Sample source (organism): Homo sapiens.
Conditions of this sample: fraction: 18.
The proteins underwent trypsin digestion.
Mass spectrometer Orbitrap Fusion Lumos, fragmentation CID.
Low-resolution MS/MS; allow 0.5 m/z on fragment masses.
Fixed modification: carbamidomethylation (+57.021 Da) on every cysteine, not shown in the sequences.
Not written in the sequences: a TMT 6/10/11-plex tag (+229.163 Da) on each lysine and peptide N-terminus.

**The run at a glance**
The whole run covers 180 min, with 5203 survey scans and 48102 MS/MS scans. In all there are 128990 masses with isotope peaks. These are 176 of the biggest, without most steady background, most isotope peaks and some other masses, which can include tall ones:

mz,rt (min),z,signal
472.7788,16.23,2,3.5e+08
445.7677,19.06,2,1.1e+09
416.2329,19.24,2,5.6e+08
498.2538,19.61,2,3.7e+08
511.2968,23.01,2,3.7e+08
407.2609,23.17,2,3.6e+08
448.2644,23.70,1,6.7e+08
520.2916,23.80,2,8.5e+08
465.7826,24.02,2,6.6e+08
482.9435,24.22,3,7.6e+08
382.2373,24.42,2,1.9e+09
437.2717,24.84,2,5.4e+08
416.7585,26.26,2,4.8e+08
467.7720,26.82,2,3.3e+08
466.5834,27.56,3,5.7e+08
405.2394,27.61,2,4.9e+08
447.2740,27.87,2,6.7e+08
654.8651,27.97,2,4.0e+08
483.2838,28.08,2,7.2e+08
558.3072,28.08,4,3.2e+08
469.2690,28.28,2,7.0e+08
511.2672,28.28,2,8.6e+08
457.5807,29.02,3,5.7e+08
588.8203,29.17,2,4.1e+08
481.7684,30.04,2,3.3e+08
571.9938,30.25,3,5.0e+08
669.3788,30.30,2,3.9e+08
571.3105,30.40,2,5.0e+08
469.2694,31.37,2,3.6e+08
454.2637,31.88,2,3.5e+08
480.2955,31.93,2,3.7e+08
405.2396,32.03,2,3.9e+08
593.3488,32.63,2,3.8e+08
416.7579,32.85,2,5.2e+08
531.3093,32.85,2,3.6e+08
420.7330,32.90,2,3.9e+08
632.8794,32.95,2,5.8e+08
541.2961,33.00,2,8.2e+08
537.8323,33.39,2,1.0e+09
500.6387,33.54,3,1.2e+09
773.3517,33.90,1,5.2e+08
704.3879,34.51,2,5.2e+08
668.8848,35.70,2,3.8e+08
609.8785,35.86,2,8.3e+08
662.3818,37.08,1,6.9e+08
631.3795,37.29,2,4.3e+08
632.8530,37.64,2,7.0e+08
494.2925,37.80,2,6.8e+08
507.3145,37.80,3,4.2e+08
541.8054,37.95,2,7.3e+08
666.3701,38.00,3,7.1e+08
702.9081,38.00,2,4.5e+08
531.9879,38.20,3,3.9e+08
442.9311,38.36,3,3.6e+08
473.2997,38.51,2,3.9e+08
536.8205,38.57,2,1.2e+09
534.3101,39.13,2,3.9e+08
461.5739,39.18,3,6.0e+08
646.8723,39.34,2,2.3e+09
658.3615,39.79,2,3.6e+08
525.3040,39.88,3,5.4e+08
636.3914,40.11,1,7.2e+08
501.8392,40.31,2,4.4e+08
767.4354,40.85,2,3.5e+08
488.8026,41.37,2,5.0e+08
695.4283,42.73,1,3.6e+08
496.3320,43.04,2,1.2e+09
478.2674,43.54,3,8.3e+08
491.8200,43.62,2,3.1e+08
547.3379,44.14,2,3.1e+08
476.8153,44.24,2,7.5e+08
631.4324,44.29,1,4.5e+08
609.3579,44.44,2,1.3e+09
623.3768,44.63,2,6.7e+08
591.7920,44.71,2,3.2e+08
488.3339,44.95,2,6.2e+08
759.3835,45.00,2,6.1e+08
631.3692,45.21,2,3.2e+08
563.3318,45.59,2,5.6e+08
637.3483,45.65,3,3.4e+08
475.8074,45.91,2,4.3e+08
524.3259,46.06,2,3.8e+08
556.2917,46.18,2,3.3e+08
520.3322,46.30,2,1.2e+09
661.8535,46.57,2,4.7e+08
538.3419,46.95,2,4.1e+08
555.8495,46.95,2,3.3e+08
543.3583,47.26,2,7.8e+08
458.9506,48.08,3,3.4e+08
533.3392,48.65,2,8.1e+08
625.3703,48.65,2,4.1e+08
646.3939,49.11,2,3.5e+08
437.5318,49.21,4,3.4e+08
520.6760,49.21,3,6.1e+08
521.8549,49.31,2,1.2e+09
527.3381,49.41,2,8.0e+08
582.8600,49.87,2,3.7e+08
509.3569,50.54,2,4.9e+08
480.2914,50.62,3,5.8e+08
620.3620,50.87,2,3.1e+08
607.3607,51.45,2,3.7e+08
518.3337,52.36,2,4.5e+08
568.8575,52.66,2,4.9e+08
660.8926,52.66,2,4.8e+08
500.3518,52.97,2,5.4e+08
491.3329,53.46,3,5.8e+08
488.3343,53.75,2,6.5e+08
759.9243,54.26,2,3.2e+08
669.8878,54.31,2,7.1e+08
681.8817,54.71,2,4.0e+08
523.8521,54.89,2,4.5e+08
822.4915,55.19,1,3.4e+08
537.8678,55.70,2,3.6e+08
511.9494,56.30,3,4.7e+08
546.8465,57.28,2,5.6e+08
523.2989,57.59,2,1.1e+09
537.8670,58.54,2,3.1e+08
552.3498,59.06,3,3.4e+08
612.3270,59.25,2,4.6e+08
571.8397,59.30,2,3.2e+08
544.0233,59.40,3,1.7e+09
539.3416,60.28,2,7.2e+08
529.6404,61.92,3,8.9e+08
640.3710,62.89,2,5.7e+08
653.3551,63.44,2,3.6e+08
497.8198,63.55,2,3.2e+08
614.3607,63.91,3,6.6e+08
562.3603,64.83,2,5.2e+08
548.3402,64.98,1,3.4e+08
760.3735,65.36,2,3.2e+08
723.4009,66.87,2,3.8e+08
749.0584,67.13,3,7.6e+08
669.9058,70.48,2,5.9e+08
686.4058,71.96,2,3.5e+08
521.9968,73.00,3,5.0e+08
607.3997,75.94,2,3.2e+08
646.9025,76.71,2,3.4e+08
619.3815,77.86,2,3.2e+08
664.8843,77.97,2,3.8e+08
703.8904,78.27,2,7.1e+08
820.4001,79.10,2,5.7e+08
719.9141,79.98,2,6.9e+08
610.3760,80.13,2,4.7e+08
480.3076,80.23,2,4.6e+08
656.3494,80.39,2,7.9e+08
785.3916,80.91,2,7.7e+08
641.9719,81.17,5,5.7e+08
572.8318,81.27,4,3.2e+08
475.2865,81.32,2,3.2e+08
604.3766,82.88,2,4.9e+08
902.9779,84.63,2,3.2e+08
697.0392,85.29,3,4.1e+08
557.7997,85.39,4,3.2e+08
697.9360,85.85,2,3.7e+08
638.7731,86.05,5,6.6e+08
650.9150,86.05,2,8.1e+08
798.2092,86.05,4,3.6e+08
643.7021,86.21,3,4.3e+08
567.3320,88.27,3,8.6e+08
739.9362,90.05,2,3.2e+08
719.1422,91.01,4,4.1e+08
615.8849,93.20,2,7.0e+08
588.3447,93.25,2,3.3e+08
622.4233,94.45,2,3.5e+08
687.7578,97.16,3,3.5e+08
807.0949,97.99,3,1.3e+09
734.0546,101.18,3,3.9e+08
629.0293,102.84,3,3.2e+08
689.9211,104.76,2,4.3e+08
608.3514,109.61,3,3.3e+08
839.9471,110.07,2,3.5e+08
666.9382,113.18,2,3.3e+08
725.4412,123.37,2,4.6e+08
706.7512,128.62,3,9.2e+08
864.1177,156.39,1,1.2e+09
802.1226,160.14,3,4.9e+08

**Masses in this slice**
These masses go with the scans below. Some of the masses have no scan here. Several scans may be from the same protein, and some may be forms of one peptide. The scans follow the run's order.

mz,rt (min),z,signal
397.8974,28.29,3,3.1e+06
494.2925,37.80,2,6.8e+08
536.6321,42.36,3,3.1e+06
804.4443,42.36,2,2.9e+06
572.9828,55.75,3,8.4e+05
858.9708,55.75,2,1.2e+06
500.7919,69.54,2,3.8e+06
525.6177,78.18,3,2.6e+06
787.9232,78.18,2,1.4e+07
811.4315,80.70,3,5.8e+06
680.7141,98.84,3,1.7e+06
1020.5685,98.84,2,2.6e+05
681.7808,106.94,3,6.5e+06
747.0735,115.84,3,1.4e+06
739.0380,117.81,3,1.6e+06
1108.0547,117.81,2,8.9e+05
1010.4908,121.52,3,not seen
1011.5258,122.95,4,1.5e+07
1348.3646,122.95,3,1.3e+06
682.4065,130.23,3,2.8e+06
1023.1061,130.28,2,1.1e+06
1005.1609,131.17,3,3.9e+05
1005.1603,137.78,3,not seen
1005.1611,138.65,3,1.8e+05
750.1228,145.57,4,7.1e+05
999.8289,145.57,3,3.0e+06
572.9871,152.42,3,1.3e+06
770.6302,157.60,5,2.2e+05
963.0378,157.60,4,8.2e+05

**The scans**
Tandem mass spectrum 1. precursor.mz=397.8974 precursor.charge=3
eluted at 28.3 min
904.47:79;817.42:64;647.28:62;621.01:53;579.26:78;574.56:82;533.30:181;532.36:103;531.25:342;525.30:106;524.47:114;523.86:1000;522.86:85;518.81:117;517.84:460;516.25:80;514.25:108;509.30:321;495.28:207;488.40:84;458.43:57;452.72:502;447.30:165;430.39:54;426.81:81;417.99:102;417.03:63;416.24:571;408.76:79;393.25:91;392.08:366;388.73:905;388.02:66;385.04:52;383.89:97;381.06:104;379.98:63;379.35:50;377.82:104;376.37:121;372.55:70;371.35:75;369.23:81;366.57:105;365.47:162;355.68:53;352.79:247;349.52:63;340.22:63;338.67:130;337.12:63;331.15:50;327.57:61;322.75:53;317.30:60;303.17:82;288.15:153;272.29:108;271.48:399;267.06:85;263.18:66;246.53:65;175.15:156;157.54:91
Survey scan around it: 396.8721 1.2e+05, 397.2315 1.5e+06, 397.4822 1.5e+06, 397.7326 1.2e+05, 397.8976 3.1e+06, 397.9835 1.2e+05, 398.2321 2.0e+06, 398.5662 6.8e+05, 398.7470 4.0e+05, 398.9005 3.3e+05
Assigned peaks:
| m/z | ion |
|---|---|
| 175.15 | y(1) |
| 267.06 | b(2)++ |
| 288.15 | y(2) |
| 331.15 | b(3)++ |
| 388.73 | b(4)++ |
| 392.08 | prec-H2O+++ |
| 416.24 | y(4) |
| 452.72 | b(6)++ |
| 509.30 | b(7)++ |
| 514.25 | y(5)-NH3 |
| 516.25 | b(2)-NH3 |
| 531.25 | y(5) |
| 532.36 | y(5) M+1 |
| 533.30 | b(2) |
| 904.47 | b(6) |
Call: RFQDGAIR
Confidence: 98%
Next best: none

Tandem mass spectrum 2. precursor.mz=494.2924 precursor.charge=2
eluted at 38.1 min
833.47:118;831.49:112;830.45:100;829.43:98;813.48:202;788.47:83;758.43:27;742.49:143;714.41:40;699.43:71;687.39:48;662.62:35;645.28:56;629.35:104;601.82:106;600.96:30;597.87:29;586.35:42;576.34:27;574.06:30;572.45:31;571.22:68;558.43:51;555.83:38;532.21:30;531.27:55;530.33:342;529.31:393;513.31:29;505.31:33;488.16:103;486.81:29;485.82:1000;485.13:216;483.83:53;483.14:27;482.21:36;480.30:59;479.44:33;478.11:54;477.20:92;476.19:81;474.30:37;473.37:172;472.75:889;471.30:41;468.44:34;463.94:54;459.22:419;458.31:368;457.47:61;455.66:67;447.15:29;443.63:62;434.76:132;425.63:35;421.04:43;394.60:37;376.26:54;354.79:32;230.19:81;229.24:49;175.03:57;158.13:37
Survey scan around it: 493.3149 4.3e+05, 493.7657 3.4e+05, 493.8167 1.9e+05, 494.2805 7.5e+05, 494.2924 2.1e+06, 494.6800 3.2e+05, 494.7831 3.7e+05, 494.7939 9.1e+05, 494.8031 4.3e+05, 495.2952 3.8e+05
Assigned peaks:
| m/z | ion |
|---|---|
| 158.13 | y(1)-NH3 |
| 458.31 | b(2) |
| 473.37 | y(4) |
| 474.30 | y(4) M+1 |
| 485.13 | prec-H2O++ |
| 513.31 | y(5)-NH3 |
| 530.33 | y(5) |
| 531.27 | y(5) M+1 |
| 586.35 | b(4) |
| 645.28 | y(6) |
| 699.43 | b(5) |
| 813.48 | b(6) |
Call: LDGAINR
Confidence: 65%
Next best: AIDGLNR (20%); another sequence or form (15%)
More than one sequence is compatible with the scan.

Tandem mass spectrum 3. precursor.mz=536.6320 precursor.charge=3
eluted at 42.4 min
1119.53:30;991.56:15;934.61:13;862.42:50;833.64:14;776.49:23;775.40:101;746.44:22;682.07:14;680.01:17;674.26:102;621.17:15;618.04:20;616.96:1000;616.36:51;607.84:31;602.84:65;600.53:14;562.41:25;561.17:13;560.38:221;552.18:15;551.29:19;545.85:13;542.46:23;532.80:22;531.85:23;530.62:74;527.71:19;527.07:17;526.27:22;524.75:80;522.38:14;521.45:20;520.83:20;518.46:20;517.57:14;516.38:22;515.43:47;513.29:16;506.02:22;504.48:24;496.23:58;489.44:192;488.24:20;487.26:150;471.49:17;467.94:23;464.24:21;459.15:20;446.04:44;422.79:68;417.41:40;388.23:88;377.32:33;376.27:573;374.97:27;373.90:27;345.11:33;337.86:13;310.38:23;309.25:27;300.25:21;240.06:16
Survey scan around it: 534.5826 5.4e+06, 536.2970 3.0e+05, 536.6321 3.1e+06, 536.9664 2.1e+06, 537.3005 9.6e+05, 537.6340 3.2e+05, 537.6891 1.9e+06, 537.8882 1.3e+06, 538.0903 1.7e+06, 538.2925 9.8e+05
Assigned peaks:
| m/z | ion |
|---|---|
| 309.25 | y(3)++ |
| 373.90 | y(4)++ |
| 376.27 | y(1) |
| 377.32 | y(1) M+1 |
| 388.23 | b(5)++ |
| 417.41 | y(5)++ |
| 422.79 | b(6)-H2O++ |
| 467.94 | y(6)++ |
| 487.26 | b(7)-H2O++ |
| 489.44 | y(2) |
| 496.23 | b(7)++ |
| 560.38 | b(8)++ |
| 607.84 | b(9)-H2O++ |
| 616.96 | b(9)++ |
| 674.26 | b(4) |
| 746.44 | y(4) |
| 775.40 | b(5) |
| 776.49 | b(5) M+1 |
| 862.42 | b(6) |
| 1119.53 | b(8) |
Call: GCQVTSEQIK
Confidence: 99%
Next best: none

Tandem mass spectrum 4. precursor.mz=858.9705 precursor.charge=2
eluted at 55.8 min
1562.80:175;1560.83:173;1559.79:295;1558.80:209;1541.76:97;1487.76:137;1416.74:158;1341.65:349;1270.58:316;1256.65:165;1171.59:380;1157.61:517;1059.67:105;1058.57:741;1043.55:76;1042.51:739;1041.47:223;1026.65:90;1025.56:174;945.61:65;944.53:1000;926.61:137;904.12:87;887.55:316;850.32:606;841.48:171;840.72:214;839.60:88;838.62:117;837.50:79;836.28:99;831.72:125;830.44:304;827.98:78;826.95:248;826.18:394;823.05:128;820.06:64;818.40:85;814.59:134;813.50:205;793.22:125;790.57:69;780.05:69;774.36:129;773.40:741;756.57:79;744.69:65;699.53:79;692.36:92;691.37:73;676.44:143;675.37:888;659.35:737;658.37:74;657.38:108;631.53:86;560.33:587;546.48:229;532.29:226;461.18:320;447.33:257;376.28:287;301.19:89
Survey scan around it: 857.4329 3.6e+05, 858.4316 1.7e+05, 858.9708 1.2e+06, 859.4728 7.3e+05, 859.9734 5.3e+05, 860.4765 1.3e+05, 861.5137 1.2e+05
Assigned peaks:
| m/z | ion |
|---|---|
| 301.19 | b(1) |
| 376.28 | y(1) |
| 447.33 | y(2) |
| 461.18 | b(2) |
| 532.29 | a(3) |
| 546.48 | y(3) |
| 560.33 | b(3) |
| 657.38 | y(4)-H2O |
| 659.35 | b(4) |
| 675.37 | y(4) |
| 676.44 | y(4) M+1 |
| 756.57 | b(5)-NH3 |
| 773.40 | b(5) |
| 774.36 | b(5) M+1 |
| 790.57 | y(5) |
| 813.50 | b(6)-NH3 |
| 814.59 | b(6)-NH3 M+1 |
| 830.44 | b(6) |
| 850.32 | prec-H2O++ |
| 887.55 | y(6) |
| 926.61 | y(7)-H2O |
| 944.53 | y(7) |
| 945.61 | y(7) M+1 |
| 1025.56 | b(8)-NH3 |
| 1026.65 | b(8)-NH3 M+1 |
| 1041.47 | y(8)-NH3 |
| 1042.51 | b(8) |
| 1043.55 | b(8) M+1 |
| 1058.57 | y(8) |
| 1059.67 | y(8) M+1 |
| 1157.61 | y(9) |
| 1171.59 | b(9) |
| 1256.65 | y(10) |
| 1270.58 | b(10) |
| 1341.65 | b(11) |
| 1416.74 | y(11) |
Call: ACVVNGPDEVAK
Confidence: 99%
Next best: none

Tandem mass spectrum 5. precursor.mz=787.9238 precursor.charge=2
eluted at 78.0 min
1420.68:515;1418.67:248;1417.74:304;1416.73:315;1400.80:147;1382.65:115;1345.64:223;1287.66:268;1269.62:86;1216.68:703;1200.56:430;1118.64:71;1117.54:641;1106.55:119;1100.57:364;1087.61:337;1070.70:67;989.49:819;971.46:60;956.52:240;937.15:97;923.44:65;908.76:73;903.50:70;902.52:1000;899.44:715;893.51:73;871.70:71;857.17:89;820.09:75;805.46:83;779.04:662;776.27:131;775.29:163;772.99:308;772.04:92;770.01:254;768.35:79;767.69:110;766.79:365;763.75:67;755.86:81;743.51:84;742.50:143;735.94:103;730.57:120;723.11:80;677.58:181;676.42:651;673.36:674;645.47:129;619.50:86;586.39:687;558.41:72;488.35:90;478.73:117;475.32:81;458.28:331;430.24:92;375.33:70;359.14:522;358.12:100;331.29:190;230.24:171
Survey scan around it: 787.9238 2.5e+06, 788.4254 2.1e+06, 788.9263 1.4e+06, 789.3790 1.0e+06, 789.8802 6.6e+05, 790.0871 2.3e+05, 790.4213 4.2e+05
Assigned peaks:
| m/z | ion |
|---|---|
| 331.29 | a(1) |
| 358.12 | y(3)-NH3 |
| 359.14 | b(1) |
| 375.33 | y(3) |
| 430.24 | a(2) |
| 458.28 | b(2) |
| 488.35 | y(4) |
| 558.41 | a(3) |
| 586.39 | b(3) |
| 619.50 | y(5) |
| 645.47 | a(4) |
| 673.36 | b(4) |
| 676.42 | y(6) |
| 677.58 | y(6) M+1 |
| 742.50 | a(5) |
| 779.04 | prec-H2O++ |
| 805.46 | y(7) |
| 899.44 | b(6) |
| 902.52 | y(8) |
| 903.50 | y(8) M+1 |
| 956.52 | b(7) |
| 971.46 | y(9)-H2O |
| 989.49 | y(9) |
| 1087.61 | b(8) |
| 1100.57 | y(10)-NH3 |
| 1117.54 | y(10) |
| 1118.64 | y(10) M+1 |
| 1200.56 | b(9) |
| 1216.68 | y(11) |
| 1269.62 | b(10)-H2O |
| 1287.66 | b(10) |
| 1382.65 | b(11)-H2O |
| 1400.80 | b(11) |
Call: EVQSPEGMISLR
Confidence: 99%
Next best: none

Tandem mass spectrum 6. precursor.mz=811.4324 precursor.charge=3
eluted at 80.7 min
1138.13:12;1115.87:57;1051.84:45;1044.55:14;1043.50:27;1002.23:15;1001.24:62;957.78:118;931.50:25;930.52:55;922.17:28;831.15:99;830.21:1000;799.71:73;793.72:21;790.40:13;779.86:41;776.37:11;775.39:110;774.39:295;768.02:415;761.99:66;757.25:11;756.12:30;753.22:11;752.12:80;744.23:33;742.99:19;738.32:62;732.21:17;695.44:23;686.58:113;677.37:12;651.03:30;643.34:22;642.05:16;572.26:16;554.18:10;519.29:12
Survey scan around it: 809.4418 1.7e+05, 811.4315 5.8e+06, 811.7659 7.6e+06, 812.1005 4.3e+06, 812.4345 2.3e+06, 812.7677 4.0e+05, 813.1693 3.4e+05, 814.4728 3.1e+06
Assigned peaks:
| m/z | ion |
|---|---|
| 686.58 | b(12)-H2O++ |
| 695.44 | b(12)++ |
| 752.12 | b(13)++ |
| 774.39 | y(8) |
| 775.39 | y(8) M+1 |
| 830.21 | b(14)++ |
| 922.17 | b(16)++ |
| 930.52 | y(9) |
| 957.78 | b(17)++ |
| 1001.24 | b(18)++ |
| 1043.50 | y(10) |
| 1044.55 | y(10) M+1 |
| 1051.84 | b(19)++ |
| 1115.87 | b(20)++ |
Call: IEVQDTSGGTTALRPSASTQAL
Confidence: 99%
Next best: none

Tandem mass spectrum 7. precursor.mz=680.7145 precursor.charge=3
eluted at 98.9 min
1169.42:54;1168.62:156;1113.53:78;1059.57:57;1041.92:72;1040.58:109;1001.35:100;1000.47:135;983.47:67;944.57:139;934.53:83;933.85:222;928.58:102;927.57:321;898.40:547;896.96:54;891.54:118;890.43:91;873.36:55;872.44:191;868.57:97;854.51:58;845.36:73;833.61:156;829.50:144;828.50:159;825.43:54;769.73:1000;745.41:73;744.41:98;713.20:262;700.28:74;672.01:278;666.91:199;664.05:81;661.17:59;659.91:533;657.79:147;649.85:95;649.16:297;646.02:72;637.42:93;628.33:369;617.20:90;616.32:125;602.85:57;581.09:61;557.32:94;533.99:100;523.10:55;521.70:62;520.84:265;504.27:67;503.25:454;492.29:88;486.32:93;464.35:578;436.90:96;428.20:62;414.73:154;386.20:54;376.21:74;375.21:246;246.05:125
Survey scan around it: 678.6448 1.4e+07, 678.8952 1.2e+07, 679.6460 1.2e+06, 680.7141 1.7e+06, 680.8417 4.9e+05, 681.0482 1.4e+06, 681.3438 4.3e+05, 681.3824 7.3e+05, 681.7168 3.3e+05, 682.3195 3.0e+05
Assigned peaks:
| m/z | ion |
|---|---|
| 246.05 | y(2) |
| 375.21 | y(3) |
| 376.21 | y(3) M+1 |
| 414.73 | b(5)++ |
| 436.90 | y(7)++ |
| 464.35 | b(6)++ |
| 503.25 | y(4) |
| 504.27 | y(4) M+1 |
| 520.84 | b(7)++ |
| 557.32 | y(9)++ |
| 616.32 | y(5) or b(3) |
| 649.16 | b(9)++ |
| 713.20 | y(12)++ or b(10)++ |
| 744.41 | y(6) |
| 769.73 | b(11)++ |
| 828.50 | b(5) |
| 833.61 | b(12)++ |
| 854.51 | y(7)-H2O |
| 872.44 | y(7) |
| 873.36 | y(7) M+1 |
| 898.40 | b(13)++ |
| 927.57 | b(6) |
| 928.58 | b(6) M+1 |
| 933.85 | b(14)++ |
| 983.47 | y(8)-NH3 |
| 1000.47 | y(8) |
| 1001.35 | y(8) M+1 |
| 1040.58 | b(7) |
| 1113.53 | y(9) |
| 1168.62 | b(8) |
| 1169.42 | b(8) M+1 |
Call: EQEIVVLQQQLQEAR
Confidence: 99%
Next best: none

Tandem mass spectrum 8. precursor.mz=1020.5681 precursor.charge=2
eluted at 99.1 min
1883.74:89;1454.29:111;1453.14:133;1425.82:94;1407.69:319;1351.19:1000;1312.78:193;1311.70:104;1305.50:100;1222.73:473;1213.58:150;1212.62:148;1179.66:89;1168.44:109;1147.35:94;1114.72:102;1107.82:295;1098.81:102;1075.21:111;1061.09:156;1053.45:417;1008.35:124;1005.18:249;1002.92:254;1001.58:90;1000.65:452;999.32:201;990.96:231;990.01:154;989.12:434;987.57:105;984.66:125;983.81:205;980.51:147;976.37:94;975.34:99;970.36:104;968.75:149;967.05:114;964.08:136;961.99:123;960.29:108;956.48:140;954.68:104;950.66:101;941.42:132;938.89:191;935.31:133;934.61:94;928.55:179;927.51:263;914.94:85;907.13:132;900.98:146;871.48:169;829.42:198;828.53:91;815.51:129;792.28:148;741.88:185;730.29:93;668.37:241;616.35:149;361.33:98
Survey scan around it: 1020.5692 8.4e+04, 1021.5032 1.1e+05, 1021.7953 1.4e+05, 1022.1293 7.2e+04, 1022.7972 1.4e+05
Same neutral mass as scan 7, in a different charge state and at about the same time. The peaks in common include scan 7's b(5), b(6) and y(8).
Assigned peaks:
| m/z | ion |
|---|---|
| 616.35 | b(3) or y(5) |
| 828.53 | b(5) |
| 927.51 | b(6) |
| 928.55 | b(6) M+1 |
| 1000.65 | y(8) |
| 1001.58 | y(8) M+1 |
| 1212.62 | y(10) |
| 1311.70 | y(11) |
| 1407.69 | b(10)-NH3 or y(12)-NH3 |
Call: EQEIVVLQQQLQEAR
Confidence: 90%
Next best: none

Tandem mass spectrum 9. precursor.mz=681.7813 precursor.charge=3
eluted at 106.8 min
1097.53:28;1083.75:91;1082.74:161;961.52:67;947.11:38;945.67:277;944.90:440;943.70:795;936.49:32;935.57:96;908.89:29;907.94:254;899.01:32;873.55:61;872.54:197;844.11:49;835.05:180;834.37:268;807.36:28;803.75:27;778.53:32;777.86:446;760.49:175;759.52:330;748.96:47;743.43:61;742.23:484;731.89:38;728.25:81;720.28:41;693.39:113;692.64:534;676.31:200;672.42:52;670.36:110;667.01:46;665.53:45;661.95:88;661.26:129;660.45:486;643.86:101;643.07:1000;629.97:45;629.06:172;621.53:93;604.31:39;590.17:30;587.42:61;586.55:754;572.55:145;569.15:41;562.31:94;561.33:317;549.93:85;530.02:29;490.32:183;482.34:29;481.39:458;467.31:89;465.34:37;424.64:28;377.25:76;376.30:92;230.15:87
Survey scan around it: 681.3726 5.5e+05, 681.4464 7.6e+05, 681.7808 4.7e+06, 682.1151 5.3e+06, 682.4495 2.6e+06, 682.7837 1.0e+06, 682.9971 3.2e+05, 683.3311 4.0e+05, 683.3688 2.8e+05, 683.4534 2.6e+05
Assigned peaks:
| m/z | ion |
|---|---|
| 376.30 | y(1) |
| 377.25 | b(1) |
| 481.39 | b(4)++ |
| 490.32 | y(2) or b(2) |
| 530.02 | b(5)++ |
| 561.33 | y(3) |
| 562.31 | y(3) M+1 |
| 586.55 | b(6)++ |
| 604.31 | b(3) |
| 643.07 | b(7)++ |
| 660.45 | y(4) |
| 661.26 | y(4) M+1 |
| 692.64 | b(8)++ |
| 742.23 | b(9)++ |
| 759.52 | y(5) |
| 760.49 | y(5) M+1 |
| 777.86 | y(10)++ or b(10)++ |
| 834.37 | y(11)++ or b(11)++ |
| 872.54 | y(6) |
| 873.55 | y(6) M+1 |
| 943.70 | b(4)-H2O |
| 961.52 | b(4) |
| 1082.74 | y(8) |
| 1083.75 | y(8) M+1 |
Call: FINKPLIVVANK
Confidence: 99%
Next best: none

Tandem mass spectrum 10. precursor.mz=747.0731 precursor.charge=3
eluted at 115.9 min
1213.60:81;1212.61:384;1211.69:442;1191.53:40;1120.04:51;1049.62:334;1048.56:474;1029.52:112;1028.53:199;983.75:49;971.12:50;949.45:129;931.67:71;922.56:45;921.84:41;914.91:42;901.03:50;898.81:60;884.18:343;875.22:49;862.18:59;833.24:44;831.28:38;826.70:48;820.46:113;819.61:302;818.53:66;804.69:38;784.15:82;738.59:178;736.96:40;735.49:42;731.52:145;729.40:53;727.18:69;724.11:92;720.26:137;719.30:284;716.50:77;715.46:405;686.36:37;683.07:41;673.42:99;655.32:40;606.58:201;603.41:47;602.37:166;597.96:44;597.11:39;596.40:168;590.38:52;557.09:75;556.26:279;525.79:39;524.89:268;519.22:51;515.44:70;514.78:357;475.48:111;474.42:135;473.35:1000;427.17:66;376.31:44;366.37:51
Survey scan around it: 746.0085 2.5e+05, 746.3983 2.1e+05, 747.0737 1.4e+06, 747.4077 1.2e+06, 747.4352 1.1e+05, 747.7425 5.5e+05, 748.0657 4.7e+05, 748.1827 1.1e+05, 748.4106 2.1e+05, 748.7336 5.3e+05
Assigned peaks:
| m/z | ion |
|---|---|
| 376.31 | y(1) |
| 473.35 | y(2) |
| 474.42 | y(2) M+1 |
| 514.78 | y(7)++ |
| 524.89 | b(8)++ |
| 596.40 | y(8)++ |
| 602.37 | y(3) |
| 603.41 | y(3) M+1 |
| 606.58 | b(9)++ |
| 673.42 | y(4) |
| 719.30 | b(11)++ |
| 729.40 | b(5)-H2O |
| 784.15 | b(12)++ |
| 818.53 | b(6) |
| 819.61 | b(13)++ |
| 884.18 | b(14)++ |
| 949.45 | b(7) |
| 1028.53 | y(7) |
| 1029.52 | y(7) M+1 |
| 1048.56 | b(8) |
| 1049.62 | b(8) M+1 |
| 1191.53 | y(8) |
| 1211.69 | b(9) |
| 1212.61 | b(9) M+1 |
Call: FIVGTAMVYPEEAEPK
Confidence: 99%
Next best: none

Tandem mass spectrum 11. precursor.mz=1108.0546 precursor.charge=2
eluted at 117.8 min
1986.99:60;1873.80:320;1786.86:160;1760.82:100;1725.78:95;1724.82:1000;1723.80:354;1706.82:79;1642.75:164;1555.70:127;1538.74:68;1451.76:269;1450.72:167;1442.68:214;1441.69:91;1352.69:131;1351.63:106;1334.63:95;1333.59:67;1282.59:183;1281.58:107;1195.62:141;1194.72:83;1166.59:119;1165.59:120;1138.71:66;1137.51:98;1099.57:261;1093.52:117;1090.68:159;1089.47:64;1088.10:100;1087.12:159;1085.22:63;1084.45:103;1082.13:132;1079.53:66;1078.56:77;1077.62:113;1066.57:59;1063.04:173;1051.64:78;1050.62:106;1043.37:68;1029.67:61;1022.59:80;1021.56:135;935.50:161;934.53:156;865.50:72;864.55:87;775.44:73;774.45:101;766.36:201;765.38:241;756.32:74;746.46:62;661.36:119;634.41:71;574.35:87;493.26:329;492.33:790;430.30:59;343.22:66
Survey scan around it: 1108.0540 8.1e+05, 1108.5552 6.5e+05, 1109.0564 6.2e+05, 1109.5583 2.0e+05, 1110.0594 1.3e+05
Assigned peaks:
| m/z | ion |
|---|---|
| 343.22 | b(1) |
| 430.30 | b(2) |
| 492.33 | y(4) |
| 493.26 | y(4) M+1 |
| 574.35 | b(4) |
| 661.36 | b(5) |
| 746.46 | a(6) |
| 756.32 | b(6)-H2O |
| 765.38 | y(7) |
| 774.45 | b(6) |
| 864.55 | y(8) |
| 934.53 | b(7) |
| 1021.56 | b(8) |
| 1022.59 | b(8) M+1 |
| 1050.62 | y(9) |
| 1051.64 | y(9) M+1 |
| 1078.56 | b(9) |
| 1079.53 | b(9) M+1 |
| 1137.51 | y(10) |
| 1165.59 | b(10) |
| 1194.72 | y(11) |
| 1281.58 | y(12) |
| 1333.59 | b(11)-H2O |
| 1351.63 | b(11) |
| 1441.69 | y(13) |
| 1450.72 | b(12) |
| 1706.82 | b(15)-NH3 |
| 1723.80 | b(15) |
Call: LSGSSLCSGSWVSADGFLR
Confidence: 99%
Next best: none

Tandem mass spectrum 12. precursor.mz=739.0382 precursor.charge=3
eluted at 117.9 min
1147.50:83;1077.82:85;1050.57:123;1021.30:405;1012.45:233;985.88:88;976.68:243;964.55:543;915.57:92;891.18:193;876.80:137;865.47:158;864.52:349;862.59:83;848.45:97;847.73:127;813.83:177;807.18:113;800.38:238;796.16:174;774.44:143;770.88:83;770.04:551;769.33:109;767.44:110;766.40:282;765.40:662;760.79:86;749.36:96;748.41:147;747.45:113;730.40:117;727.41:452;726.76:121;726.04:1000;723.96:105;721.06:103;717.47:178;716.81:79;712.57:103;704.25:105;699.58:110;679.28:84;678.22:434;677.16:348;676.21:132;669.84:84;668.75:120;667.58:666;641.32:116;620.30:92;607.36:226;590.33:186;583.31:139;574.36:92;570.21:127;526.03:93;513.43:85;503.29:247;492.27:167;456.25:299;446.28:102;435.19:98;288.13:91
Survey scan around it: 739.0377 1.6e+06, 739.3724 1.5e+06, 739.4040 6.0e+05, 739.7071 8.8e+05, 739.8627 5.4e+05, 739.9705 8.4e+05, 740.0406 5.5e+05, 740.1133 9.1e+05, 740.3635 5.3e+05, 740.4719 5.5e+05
The same neutral mass as scan 11, in a different charge state and at about the same time. The peaks in common include scan 11's b(4), b(6), y(4), y(7), y(8) and y(9).
Assigned peaks:
| m/z | ion |
|---|---|
| 288.13 | y(2) |
| 435.19 | y(3) |
| 492.27 | y(4) |
| 526.03 | y(9)++ |
| 574.36 | b(4) |
| 583.31 | b(10)++ |
| 590.33 | y(5)-NH3 |
| 607.36 | y(5) |
| 641.32 | y(12)++ |
| 667.58 | b(11)-H2O++ |
| 678.22 | y(6) |
| 679.28 | y(6) M+1 |
| 716.81 | b(12)-H2O++ |
| 726.04 | b(12)++ |
| 747.45 | y(7)-H2O |
| 765.40 | y(7) |
| 766.40 | y(7) M+1 |
| 774.44 | b(6) |
| 862.59 | b(15)++ |
| 864.52 | y(8) |
| 865.47 | y(8) M+1 |
| 891.18 | b(16)++ |
| 964.55 | b(17)++ |
| 1021.30 | b(18)++ |
| 1050.57 | y(9) |
Call: LSGSSLCSGSWVSADGFLR
Confidence: 99%
Next best: none

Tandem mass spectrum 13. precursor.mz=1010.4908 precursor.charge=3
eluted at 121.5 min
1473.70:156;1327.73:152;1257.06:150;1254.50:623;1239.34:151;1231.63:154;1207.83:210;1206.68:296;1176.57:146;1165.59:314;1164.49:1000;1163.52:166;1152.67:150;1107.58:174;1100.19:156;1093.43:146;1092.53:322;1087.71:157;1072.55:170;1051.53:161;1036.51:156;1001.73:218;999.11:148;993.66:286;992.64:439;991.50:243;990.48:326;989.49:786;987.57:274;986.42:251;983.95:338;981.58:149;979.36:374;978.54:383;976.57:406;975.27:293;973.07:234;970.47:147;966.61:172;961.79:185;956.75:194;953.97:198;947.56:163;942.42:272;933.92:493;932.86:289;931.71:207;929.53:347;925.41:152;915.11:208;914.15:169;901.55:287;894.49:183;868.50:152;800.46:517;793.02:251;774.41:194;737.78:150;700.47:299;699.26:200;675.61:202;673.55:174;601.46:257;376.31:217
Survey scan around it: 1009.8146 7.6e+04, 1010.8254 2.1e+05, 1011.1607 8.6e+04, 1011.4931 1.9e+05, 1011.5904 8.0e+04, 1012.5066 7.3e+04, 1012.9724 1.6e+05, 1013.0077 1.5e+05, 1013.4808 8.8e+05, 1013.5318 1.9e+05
Assigned peaks:
| m/z | ion |
|---|---|
| 376.31 | y(1) |
| 737.78 | b(12)++ |
| 800.46 | y(4) |
| 868.50 | b(14)++ |
| 929.53 | y(5) |
| 933.92 | b(15)++ or y(13)++ |
| 1036.51 | b(8) |
| 1092.53 | y(6) |
| 1093.43 | y(6) M+1 |
| 1163.52 | y(7) or y(17)++ |
| 1164.49 | b(9) |
| 1165.59 | b(9) M+1 |
| 1254.50 | b(20)++ |
| 1327.73 | b(21)++ or y(20)-H2O++ |
| 1473.70 | b(12) |
Call: GAQAM[+15.9949]QFGQPLVFDMAYENYM[+15.9949]K
Confidence: 90%
Next best: none

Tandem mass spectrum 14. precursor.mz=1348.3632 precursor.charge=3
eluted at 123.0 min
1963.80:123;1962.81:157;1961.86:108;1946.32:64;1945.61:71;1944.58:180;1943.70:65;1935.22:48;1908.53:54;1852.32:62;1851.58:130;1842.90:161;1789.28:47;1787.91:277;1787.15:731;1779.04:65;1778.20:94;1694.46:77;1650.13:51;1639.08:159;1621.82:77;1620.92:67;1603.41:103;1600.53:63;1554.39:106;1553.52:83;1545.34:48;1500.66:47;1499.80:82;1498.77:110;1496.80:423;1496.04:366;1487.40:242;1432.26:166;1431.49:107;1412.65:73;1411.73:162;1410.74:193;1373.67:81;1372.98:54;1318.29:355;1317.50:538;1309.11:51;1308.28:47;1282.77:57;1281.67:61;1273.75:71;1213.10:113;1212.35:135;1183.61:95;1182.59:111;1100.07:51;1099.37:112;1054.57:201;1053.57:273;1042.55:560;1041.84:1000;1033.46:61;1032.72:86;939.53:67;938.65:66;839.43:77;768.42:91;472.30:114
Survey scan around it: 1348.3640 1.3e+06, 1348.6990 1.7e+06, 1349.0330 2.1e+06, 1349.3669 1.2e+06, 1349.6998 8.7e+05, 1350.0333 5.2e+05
Assigned peaks:
| m/z | ion |
|---|---|
| 472.30 | b(2) |
| 768.42 | b(5) |
| 839.43 | b(6) |
| 938.65 | b(7) |
| 1032.72 | y(17)-H2O++ |
| 1041.84 | y(17)++ |
| 1053.57 | b(8) |
| 1054.57 | b(8) M+1 |
| 1099.37 | y(18)++ |
| 1182.59 | b(9) |
| 1183.61 | b(9) M+1 |
| 1212.35 | y(20)++ |
| 1281.67 | b(10) |
| 1282.77 | b(10) M+1 |
| 1308.28 | y(22)-H2O++ |
| 1317.50 | y(22)++ |
| 1410.74 | b(11) |
| 1411.73 | b(11) M+1 |
| 1431.49 | y(24)++ |
| 1496.04 | y(25)++ |
| 1498.77 | y(13) |
| 1499.80 | y(13) M+1 |
| 1553.52 | y(26)++ |
| 1620.92 | b(13) |
| 1621.82 | b(13) M+1 |
| 1935.22 | b(32)++ |
| 1961.86 | b(16) |
| 1962.81 | b(16) M+1 |
Call: IEPAQAVDEVEPLPEDYYTRPVNLTEVTTLQQR
Confidence: 90%
Next best: none

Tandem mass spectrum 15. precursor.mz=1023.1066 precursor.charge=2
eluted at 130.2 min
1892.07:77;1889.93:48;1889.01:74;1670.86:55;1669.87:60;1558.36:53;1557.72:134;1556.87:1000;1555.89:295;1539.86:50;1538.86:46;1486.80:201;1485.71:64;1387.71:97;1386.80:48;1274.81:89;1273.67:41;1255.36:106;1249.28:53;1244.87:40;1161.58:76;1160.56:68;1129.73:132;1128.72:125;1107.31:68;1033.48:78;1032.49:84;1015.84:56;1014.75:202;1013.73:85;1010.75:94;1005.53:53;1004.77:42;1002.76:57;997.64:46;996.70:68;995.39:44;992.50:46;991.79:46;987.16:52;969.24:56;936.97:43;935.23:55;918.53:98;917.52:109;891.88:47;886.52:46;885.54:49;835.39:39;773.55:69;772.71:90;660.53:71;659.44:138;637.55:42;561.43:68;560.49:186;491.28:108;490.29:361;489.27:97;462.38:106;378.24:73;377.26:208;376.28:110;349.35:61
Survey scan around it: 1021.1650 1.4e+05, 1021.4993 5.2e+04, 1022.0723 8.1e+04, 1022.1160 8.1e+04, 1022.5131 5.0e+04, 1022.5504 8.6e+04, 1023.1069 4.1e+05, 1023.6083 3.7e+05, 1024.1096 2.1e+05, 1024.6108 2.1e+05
Assigned peaks:
| m/z | ion |
|---|---|
| 349.35 | a(1) |
| 376.28 | y(1) |
| 377.26 | b(1) |
| 378.24 | b(1) M+1 |
| 462.38 | a(2) |
| 489.27 | y(2) |
| 490.29 | b(2) |
| 491.28 | b(2) M+1 |
| 560.49 | y(3) |
| 561.43 | y(3) M+1 |
| 659.44 | y(4) |
| 660.53 | y(4) M+1 |
| 772.71 | y(5) |
| 885.54 | y(6) |
| 917.52 | b(6) |
| 996.70 | y(7)-NH3 |
| 997.64 | y(7)-NH3 M+1 |
| 1013.73 | y(7) |
| 1032.49 | b(7) |
| 1128.72 | y(8) |
| 1160.56 | b(8) |
| 1273.67 | b(9) |
| 1386.80 | b(10) |
| 1485.71 | b(11) |
| 1539.86 | b(12)-NH3 |
| 1555.89 | y(12) |
| 1556.87 | b(12) |
| 1557.72 | b(12) M+1 |
| 1669.87 | b(13) |
| 1670.86 | b(13) M+1 |
Call: FIPNTDDQIIVALK
Confidence: 99%
Next best: none

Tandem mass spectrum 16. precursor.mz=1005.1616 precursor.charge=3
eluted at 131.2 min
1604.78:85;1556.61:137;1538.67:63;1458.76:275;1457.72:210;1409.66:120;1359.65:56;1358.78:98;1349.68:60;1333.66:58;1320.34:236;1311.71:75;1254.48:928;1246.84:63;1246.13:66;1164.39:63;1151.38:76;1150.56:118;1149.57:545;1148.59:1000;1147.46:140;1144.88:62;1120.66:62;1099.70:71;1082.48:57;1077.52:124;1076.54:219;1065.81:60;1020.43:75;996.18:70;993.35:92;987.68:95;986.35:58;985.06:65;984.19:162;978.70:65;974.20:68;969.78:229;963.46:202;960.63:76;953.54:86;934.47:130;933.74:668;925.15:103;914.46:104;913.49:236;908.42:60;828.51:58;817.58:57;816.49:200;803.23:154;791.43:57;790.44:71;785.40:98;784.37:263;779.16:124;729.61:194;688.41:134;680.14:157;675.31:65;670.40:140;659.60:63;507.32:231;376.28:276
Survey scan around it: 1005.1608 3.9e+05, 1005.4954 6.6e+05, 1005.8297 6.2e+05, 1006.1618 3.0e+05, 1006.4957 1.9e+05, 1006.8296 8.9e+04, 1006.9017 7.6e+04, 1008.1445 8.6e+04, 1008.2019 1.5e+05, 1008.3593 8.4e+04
Relative to scan 13, this peptide measures about 15.99 Da lighter. The peaks in common include scan 13's b(20)++ and y(1). Shifted by that mass, divided by the ion's charge: scan 13's b(8) to 1020.43, b(9) to 1148.59, b(12) to 1457.72, b(12)++ to 729.61, y(4) to 784.37.
Assigned peaks:
| m/z | ion |
|---|---|
| 376.28 | y(1) |
| 507.32 | y(2) |
| 670.40 | y(3) |
| 680.14 | b(11)++ |
| 688.41 | b(5) |
| 729.61 | b(12)++ |
| 779.16 | y(10)++ |
| 784.37 | y(4) |
| 785.40 | y(4) M+1 |
| 803.23 | b(13)++ |
| 816.49 | b(6) |
| 817.58 | b(6) M+1 |
| 828.51 | y(11)++ |
| 913.49 | y(5) |
| 914.46 | y(5) M+1 |
| 925.15 | b(15)-H2O++ or y(13)-NH3++ |
| 933.74 | y(13)++ |
| 960.63 | b(16)-H2O++ |
| 963.46 | b(7) |
| 969.78 | b(16)++ |
| 1020.43 | b(8) |
| 1076.54 | y(6) |
| 1077.52 | y(6) M+1 |
| 1099.70 | y(16)++ |
| 1120.66 | a(9) |
| 1147.46 | y(7) |
| 1148.59 | b(9) |
| 1149.57 | b(9) M+1 |
| 1254.48 | b(20)++ |
| 1358.78 | b(11) |
| 1359.65 | b(11) M+1 |
| 1409.66 | y(9) |
| 1457.72 | b(12) |
| 1538.67 | y(10)-H2O |
| 1556.61 | y(10) |
| 1604.78 | b(13) |
Call: GAQAMQFGQPLVFDM[+15.9949]AYENYMK
Confidence: 99%
Next best: none

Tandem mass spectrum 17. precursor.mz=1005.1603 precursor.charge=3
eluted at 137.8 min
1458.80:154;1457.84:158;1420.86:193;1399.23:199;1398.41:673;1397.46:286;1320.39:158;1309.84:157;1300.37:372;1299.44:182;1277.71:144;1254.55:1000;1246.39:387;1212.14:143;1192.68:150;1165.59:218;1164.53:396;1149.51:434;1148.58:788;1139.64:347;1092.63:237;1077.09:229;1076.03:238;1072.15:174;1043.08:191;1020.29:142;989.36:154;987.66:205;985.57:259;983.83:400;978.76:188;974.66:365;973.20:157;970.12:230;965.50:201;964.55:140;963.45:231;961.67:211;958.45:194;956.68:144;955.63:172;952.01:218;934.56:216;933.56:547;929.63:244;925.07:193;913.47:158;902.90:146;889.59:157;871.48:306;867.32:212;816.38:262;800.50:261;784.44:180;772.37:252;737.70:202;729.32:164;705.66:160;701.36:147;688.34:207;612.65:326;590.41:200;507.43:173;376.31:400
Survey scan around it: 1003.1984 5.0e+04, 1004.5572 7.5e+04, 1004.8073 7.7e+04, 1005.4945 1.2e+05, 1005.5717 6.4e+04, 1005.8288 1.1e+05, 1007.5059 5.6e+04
Same precursor as scan 16, but 7 min later. A modification may sit on another residue here, which would move the fragments between the two sites. Shared peaks include scan 16's b(5), b(6), b(7), b(9), b(12), b(12)++, y(1) and y(13)++.
Assigned peaks:
| m/z | ion |
|---|---|
| 376.31 | y(1) |
| 688.34 | b(5) |
| 729.32 | b(12)++ |
| 800.50 | y(4) |
| 816.38 | b(6) |
| 929.63 | y(5) |
| 933.56 | y(13)++ |
| 961.67 | b(16)++ |
| 963.45 | b(7) |
| 964.55 | b(7) M+1 |
| 1043.08 | b(17)++ |
| 1092.63 | y(6) |
| 1148.58 | b(9) |
| 1149.51 | b(9) M+1 |
| 1164.53 | b(19)++ |
| 1246.39 | b(20)++ |
| 1457.84 | b(12) |
| 1458.80 | b(12) M+1 |
Call: GAQAMQFGQPLVFDMAYENYM[+15.9949]K
Confidence: 90%
Next best: GAQAMQFGQPLVFDM[+15.9949]AYENYMK (5%)
These differ only in where the modification sits.

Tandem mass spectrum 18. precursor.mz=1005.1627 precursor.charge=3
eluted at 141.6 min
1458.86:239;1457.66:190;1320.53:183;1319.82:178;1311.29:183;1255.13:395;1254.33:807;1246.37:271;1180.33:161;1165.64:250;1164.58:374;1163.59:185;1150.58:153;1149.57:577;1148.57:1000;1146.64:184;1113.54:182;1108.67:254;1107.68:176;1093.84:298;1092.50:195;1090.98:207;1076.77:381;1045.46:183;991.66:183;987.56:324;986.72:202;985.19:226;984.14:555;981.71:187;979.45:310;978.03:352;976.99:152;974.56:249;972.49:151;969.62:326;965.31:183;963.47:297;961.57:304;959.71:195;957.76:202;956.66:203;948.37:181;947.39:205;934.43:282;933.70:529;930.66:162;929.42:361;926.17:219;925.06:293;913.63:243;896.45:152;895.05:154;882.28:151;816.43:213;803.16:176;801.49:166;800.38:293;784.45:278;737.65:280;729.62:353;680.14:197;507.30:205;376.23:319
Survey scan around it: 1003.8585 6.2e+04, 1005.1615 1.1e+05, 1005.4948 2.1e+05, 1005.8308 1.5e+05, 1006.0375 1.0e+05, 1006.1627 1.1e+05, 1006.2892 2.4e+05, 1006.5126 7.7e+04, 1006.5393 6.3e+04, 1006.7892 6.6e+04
Same precursor as scan 16, but 10 min later. A modification may sit on another residue here, which would move the fragments between the two sites. Recurring here: that scan's b(7), b(9), b(11)++, b(12), b(12)++, b(13)++, y(1) and y(13)++.
Assigned peaks:
| m/z | ion |
|---|---|
| 376.23 | y(1) |
| 680.14 | b(11)++ |
| 729.62 | b(12)++ |
| 800.38 | y(4) |
| 801.49 | y(4) M+1 |
| 803.16 | b(13)++ |
| 816.43 | b(6) |
| 929.42 | y(5) |
| 933.70 | y(13)++ |
| 961.57 | b(16)++ |
| 963.47 | b(7) |
| 1092.50 | y(6) |
| 1107.68 | b(18)++ |
| 1148.57 | b(9) |
| 1149.57 | b(9) M+1 |
| 1163.59 | y(7) or y(17)++ |
| 1164.58 | b(19)++ |
| 1246.37 | b(20)++ |
| 1319.82 | b(21)++ or y(20)-H2O++ |
| 1457.66 | b(12) |
Call: GAQAMQFGQPLVFDMAYENYM[+15.9949]K
Confidence: 80%
Next best: GAQAMQFGQPLVFDM[+15.9949]AYENYMK (10%)
These differ only in where the modification sits.

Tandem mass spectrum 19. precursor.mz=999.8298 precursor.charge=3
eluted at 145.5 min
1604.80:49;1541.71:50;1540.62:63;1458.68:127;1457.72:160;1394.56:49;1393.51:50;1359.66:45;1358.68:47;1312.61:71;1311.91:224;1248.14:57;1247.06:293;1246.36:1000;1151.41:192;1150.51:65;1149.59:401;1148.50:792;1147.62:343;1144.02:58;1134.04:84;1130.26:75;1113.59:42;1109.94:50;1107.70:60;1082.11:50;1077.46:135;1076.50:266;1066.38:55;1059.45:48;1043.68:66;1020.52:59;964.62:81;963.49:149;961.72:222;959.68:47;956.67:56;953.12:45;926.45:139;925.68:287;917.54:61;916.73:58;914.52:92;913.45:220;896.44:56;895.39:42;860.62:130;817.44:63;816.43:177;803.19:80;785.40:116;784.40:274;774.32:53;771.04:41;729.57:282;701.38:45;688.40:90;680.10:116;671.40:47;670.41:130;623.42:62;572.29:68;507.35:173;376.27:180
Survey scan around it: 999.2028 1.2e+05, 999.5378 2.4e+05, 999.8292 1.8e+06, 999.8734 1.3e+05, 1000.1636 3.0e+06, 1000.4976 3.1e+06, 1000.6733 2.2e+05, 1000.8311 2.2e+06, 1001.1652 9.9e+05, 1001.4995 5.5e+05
Compared with scan 17, this peptide measures about 15.99 Da lighter. Shared peaks include scan 17's b(6), b(7), b(9), b(12), b(12)++, b(16)++, b(20)++ and y(1). Shifted by that mass, divided by the ion's charge: scan 17's y(4) to 784.40, y(5) to 913.45, y(6) to 1076.50, y(13)++ to 925.68.
Assigned peaks:
| m/z | ion |
|---|---|
| 376.27 | y(1) |
| 507.35 | y(2) |
| 670.41 | y(3) |
| 680.10 | b(11)++ |
| 688.40 | b(5) |
| 729.57 | b(12)++ |
| 771.04 | y(10)++ |
| 784.40 | y(4) |
| 785.40 | y(4) M+1 |
| 803.19 | b(13)++ |
| 816.43 | b(6) |
| 817.44 | b(6) M+1 |
| 860.62 | b(14)++ |
| 895.39 | y(5)-H2O |
| 896.44 | y(5)-NH3 |
| 913.45 | y(5) |
| 914.52 | y(5) M+1 |
| 925.68 | y(13)++ |
| 961.72 | b(16)++ |
| 963.49 | b(7) |
| 964.62 | b(7) M+1 |
| 1020.52 | b(8) |
| 1059.45 | y(6)-NH3 |
| 1076.50 | y(6) |
| 1077.46 | y(6) M+1 |
| 1107.70 | b(18)++ |
| 1147.62 | y(7) |
| 1148.50 | b(9) |
| 1149.59 | b(9) M+1 |
| 1246.36 | b(20)++ |
| 1311.91 | b(21)++ or y(20)-H2O++ |
| 1358.68 | b(11) |
| 1359.66 | b(11) M+1 |
| 1393.51 | y(9) |
| 1394.56 | y(9) M+1 |
| 1457.72 | b(12) |
| 1458.68 | b(12) M+1 |
| 1540.62 | y(10) |
| 1541.71 | y(10) M+1 |
| 1604.80 | b(13) |
Call: GAQAMQFGQPLVFDMAYENYMK
Confidence: 99%
Next best: none

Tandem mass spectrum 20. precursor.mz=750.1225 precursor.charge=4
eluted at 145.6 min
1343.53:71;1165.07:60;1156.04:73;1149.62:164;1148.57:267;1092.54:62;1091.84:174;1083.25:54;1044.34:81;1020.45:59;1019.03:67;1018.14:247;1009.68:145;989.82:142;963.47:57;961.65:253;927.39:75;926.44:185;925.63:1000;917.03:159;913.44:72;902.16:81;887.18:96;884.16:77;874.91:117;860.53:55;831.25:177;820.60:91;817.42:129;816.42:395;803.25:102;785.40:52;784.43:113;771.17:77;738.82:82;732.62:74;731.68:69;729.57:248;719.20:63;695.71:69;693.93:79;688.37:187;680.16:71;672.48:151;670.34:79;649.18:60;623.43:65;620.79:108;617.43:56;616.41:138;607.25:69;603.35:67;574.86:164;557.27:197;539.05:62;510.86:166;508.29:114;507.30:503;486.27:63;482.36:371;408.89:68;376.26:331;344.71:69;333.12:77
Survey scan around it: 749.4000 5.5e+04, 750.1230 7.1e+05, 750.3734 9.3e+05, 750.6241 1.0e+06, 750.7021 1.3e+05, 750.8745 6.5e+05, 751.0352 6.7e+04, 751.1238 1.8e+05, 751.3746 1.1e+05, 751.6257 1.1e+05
The same neutral mass as scan 19, at another charge and at about the same time. Shared peaks include that scan's b(13)++, b(14)++, b(16)++, y(1), y(2), y(4), y(5) and y(13)++.
Assigned peaks:
| m/z | ion |
|---|---|
| 376.26 | y(1) |
| 482.36 | b(7)++ |
| 486.27 | b(3) |
| 507.30 | y(2) |
| 508.29 | y(2) M+1 |
| 510.86 | b(8)++ |
| 557.27 | b(4) |
| 688.37 | b(5) |
| 729.57 | b(12)++ |
| 784.43 | y(4) |
| 785.40 | y(4) M+1 |
| 803.25 | b(13)++ |
| 816.42 | b(6) |
| 817.42 | b(6) M+1 |
| 820.60 | y(11)++ |
| 860.53 | b(14)++ |
| 913.44 | y(5) |
| 925.63 | y(13)++ |
| 961.65 | b(16)++ |
| 963.47 | b(7) |
| 989.82 | y(14)++ |
| 1018.14 | y(15)++ |
| 1020.45 | b(8) |
| 1091.84 | y(16)++ |
| 1148.57 | b(9) |
| 1149.62 | b(9) M+1 |
Call: GAQAMQFGQPLVFDMAYENYMK
Confidence: 99%
Next best: none

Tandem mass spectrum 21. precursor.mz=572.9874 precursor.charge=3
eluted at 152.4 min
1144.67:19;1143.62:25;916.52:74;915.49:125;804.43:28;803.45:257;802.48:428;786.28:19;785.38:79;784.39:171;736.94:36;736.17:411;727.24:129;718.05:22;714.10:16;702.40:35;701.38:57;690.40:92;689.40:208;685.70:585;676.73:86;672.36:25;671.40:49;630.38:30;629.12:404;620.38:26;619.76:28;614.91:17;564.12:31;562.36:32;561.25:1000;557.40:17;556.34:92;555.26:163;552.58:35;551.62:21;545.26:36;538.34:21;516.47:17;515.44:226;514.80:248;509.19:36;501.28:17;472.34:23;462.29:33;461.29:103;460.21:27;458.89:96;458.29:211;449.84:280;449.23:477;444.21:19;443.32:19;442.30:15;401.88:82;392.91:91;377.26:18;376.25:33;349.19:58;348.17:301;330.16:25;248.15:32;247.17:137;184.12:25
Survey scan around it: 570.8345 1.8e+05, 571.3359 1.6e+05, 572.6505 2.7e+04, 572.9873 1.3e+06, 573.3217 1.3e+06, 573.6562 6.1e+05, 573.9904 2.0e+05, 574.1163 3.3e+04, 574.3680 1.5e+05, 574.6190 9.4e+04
Assigned peaks: no ion series assigned
Call: none found

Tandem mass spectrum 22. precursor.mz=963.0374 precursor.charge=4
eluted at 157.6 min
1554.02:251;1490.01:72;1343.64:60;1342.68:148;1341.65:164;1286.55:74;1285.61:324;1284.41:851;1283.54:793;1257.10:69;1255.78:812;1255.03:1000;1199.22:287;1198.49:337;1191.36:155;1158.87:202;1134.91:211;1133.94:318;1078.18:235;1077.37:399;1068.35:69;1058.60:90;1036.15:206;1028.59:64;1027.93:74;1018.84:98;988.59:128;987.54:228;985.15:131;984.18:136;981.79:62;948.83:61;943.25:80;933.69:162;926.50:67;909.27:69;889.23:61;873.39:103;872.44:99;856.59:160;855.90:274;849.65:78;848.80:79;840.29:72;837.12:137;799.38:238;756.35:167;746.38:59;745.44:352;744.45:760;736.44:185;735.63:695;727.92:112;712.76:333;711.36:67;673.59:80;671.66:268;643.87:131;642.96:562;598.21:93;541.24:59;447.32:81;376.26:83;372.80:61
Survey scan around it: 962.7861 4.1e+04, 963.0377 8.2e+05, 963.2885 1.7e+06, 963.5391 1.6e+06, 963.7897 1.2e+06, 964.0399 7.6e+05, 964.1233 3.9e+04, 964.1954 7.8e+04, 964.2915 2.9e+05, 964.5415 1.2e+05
Assigned peaks:
| m/z | ion |
|---|---|
| 372.80 | y(5)++ |
| 376.26 | y(1) |
| 447.32 | y(2) |
| 642.96 | y(10)++ |
| 671.66 | y(11)++ |
| 727.92 | y(12)++ |
| 735.63 | b(12)++ |
| 744.45 | y(5) |
| 745.44 | y(5) M+1 |
| 872.44 | y(6) |
| 933.69 | b(16)++ |
| 984.18 | b(17)++ |
| 987.54 | y(7) |
| 988.59 | y(7) M+1 |
| 1018.84 | b(18)-H2O++ |
| 1027.93 | b(18)++ |
| 1058.60 | y(8) |
| 1077.37 | b(19)++ |
| 1133.94 | b(20)++ |
| 1198.49 | b(21)++ |
| 1255.03 | b(22)++ |
| 1283.54 | b(23)++ |
| 1284.41 | y(10) |
| 1285.61 | y(10) M+1 |
| 1341.65 | y(11) |
| 1342.68 | y(11) M+1 |
Call: DSGTLTLGLLLRPEGLTSVLELGPEADQPEAAK
Confidence: 99%
Next best: none

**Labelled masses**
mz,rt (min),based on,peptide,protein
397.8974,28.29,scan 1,RFQDGAIR,NOL6
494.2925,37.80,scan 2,LDGAINR (uncertain),-
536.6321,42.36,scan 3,GCQVTSEQIK,FBXO38 (or a close relative)
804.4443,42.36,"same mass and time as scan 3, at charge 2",GCQVTSEQIK,FBXO38 (or a close relative)
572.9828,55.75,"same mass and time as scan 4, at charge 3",ACVVNGPDEVAK,FBXO38
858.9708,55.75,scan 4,ACVVNGPDEVAK,FBXO38
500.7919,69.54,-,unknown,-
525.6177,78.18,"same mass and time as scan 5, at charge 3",EVQSPEGMISLR,NOL6
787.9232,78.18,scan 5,EVQSPEGMISLR,NOL6
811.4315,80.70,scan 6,IEVQDTSGGTTALRPSASTQAL,DDB1
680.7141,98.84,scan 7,EQEIVVLQQQLQEAR,CEP250
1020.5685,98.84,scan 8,EQEIVVLQQQLQEAR,CEP250
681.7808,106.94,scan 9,FINKPLIVVANK,GTPBP4
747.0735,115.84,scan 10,FIVGTAMVYPEEAEPK,DDB1
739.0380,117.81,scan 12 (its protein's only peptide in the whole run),LSGSSLCSGSWVSADGFLR,PRPF40A (rests on one peptide)
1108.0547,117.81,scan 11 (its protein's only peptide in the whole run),LSGSSLCSGSWVSADGFLR,PRPF40A (rests on one peptide)
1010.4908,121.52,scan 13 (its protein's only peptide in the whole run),GAQAM[+15.9949]QFGQPLVFDMAYENYM[+15.9949]K,TRMT10C (rests on one peptide)
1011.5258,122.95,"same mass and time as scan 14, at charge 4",IEPAQAVDEVEPLPEDYYTRPVNLTEVTTLQQR,DCTN4
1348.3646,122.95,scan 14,IEPAQAVDEVEPLPEDYYTRPVNLTEVTTLQQR,DCTN4
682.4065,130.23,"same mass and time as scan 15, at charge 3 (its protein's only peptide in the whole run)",FIPNTDDQIIVALK,CANT1 (rests on one peptide)
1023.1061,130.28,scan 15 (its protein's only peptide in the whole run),FIPNTDDQIIVALK,CANT1 (rests on one peptide)
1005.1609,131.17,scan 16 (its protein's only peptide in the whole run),GAQAMQFGQPLVFDM[+15.9949]AYENYMK,TRMT10C (rests on one peptide)
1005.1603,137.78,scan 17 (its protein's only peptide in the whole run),GAQAMQFGQPLVFDMAYENYM[+15.9949]K (site uncertain),TRMT10C (rests on one peptide)
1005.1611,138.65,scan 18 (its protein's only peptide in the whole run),GAQAMQFGQPLVFDMAYENYM[+15.9949]K (site uncertain),TRMT10C (rests on one peptide)
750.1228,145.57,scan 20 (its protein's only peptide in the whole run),GAQAMQFGQPLVFDMAYENYMK,TRMT10C (rests on one peptide)
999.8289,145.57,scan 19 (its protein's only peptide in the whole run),GAQAMQFGQPLVFDMAYENYMK,TRMT10C (rests on one peptide)
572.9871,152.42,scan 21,unknown,-
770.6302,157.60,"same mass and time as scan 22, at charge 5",DSGTLTLGLLLRPEGLTSVLELGPEADQPEAAK,NOL6
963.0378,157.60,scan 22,DSGTLTLGLLLRPEGLTSVLELGPEADQPEAAK,NOL6

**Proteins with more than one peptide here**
- Scans 1, 5 and 22: 3 peptides of Nucleolar protein 6 (NOL6, Q9H6R4). These scans cover residues 546-578, 591-598 and 808-819 of its 1146 residues.
- Scans 3 and 4: 2 peptides of Isoform 2 of F-box only protein 38 (FBXO38, Q6PIJ6-2). These scans cover residues 673-682 and 802-813 of its 1113 residues. 1 of the peptides could also come from a close relative.
- Scans 6 and 10: 2 peptides of DNA damage-binding protein 1 (DDB1, Q16531). These scans cover residues 740-761 and 829-844 of its 1140 residues.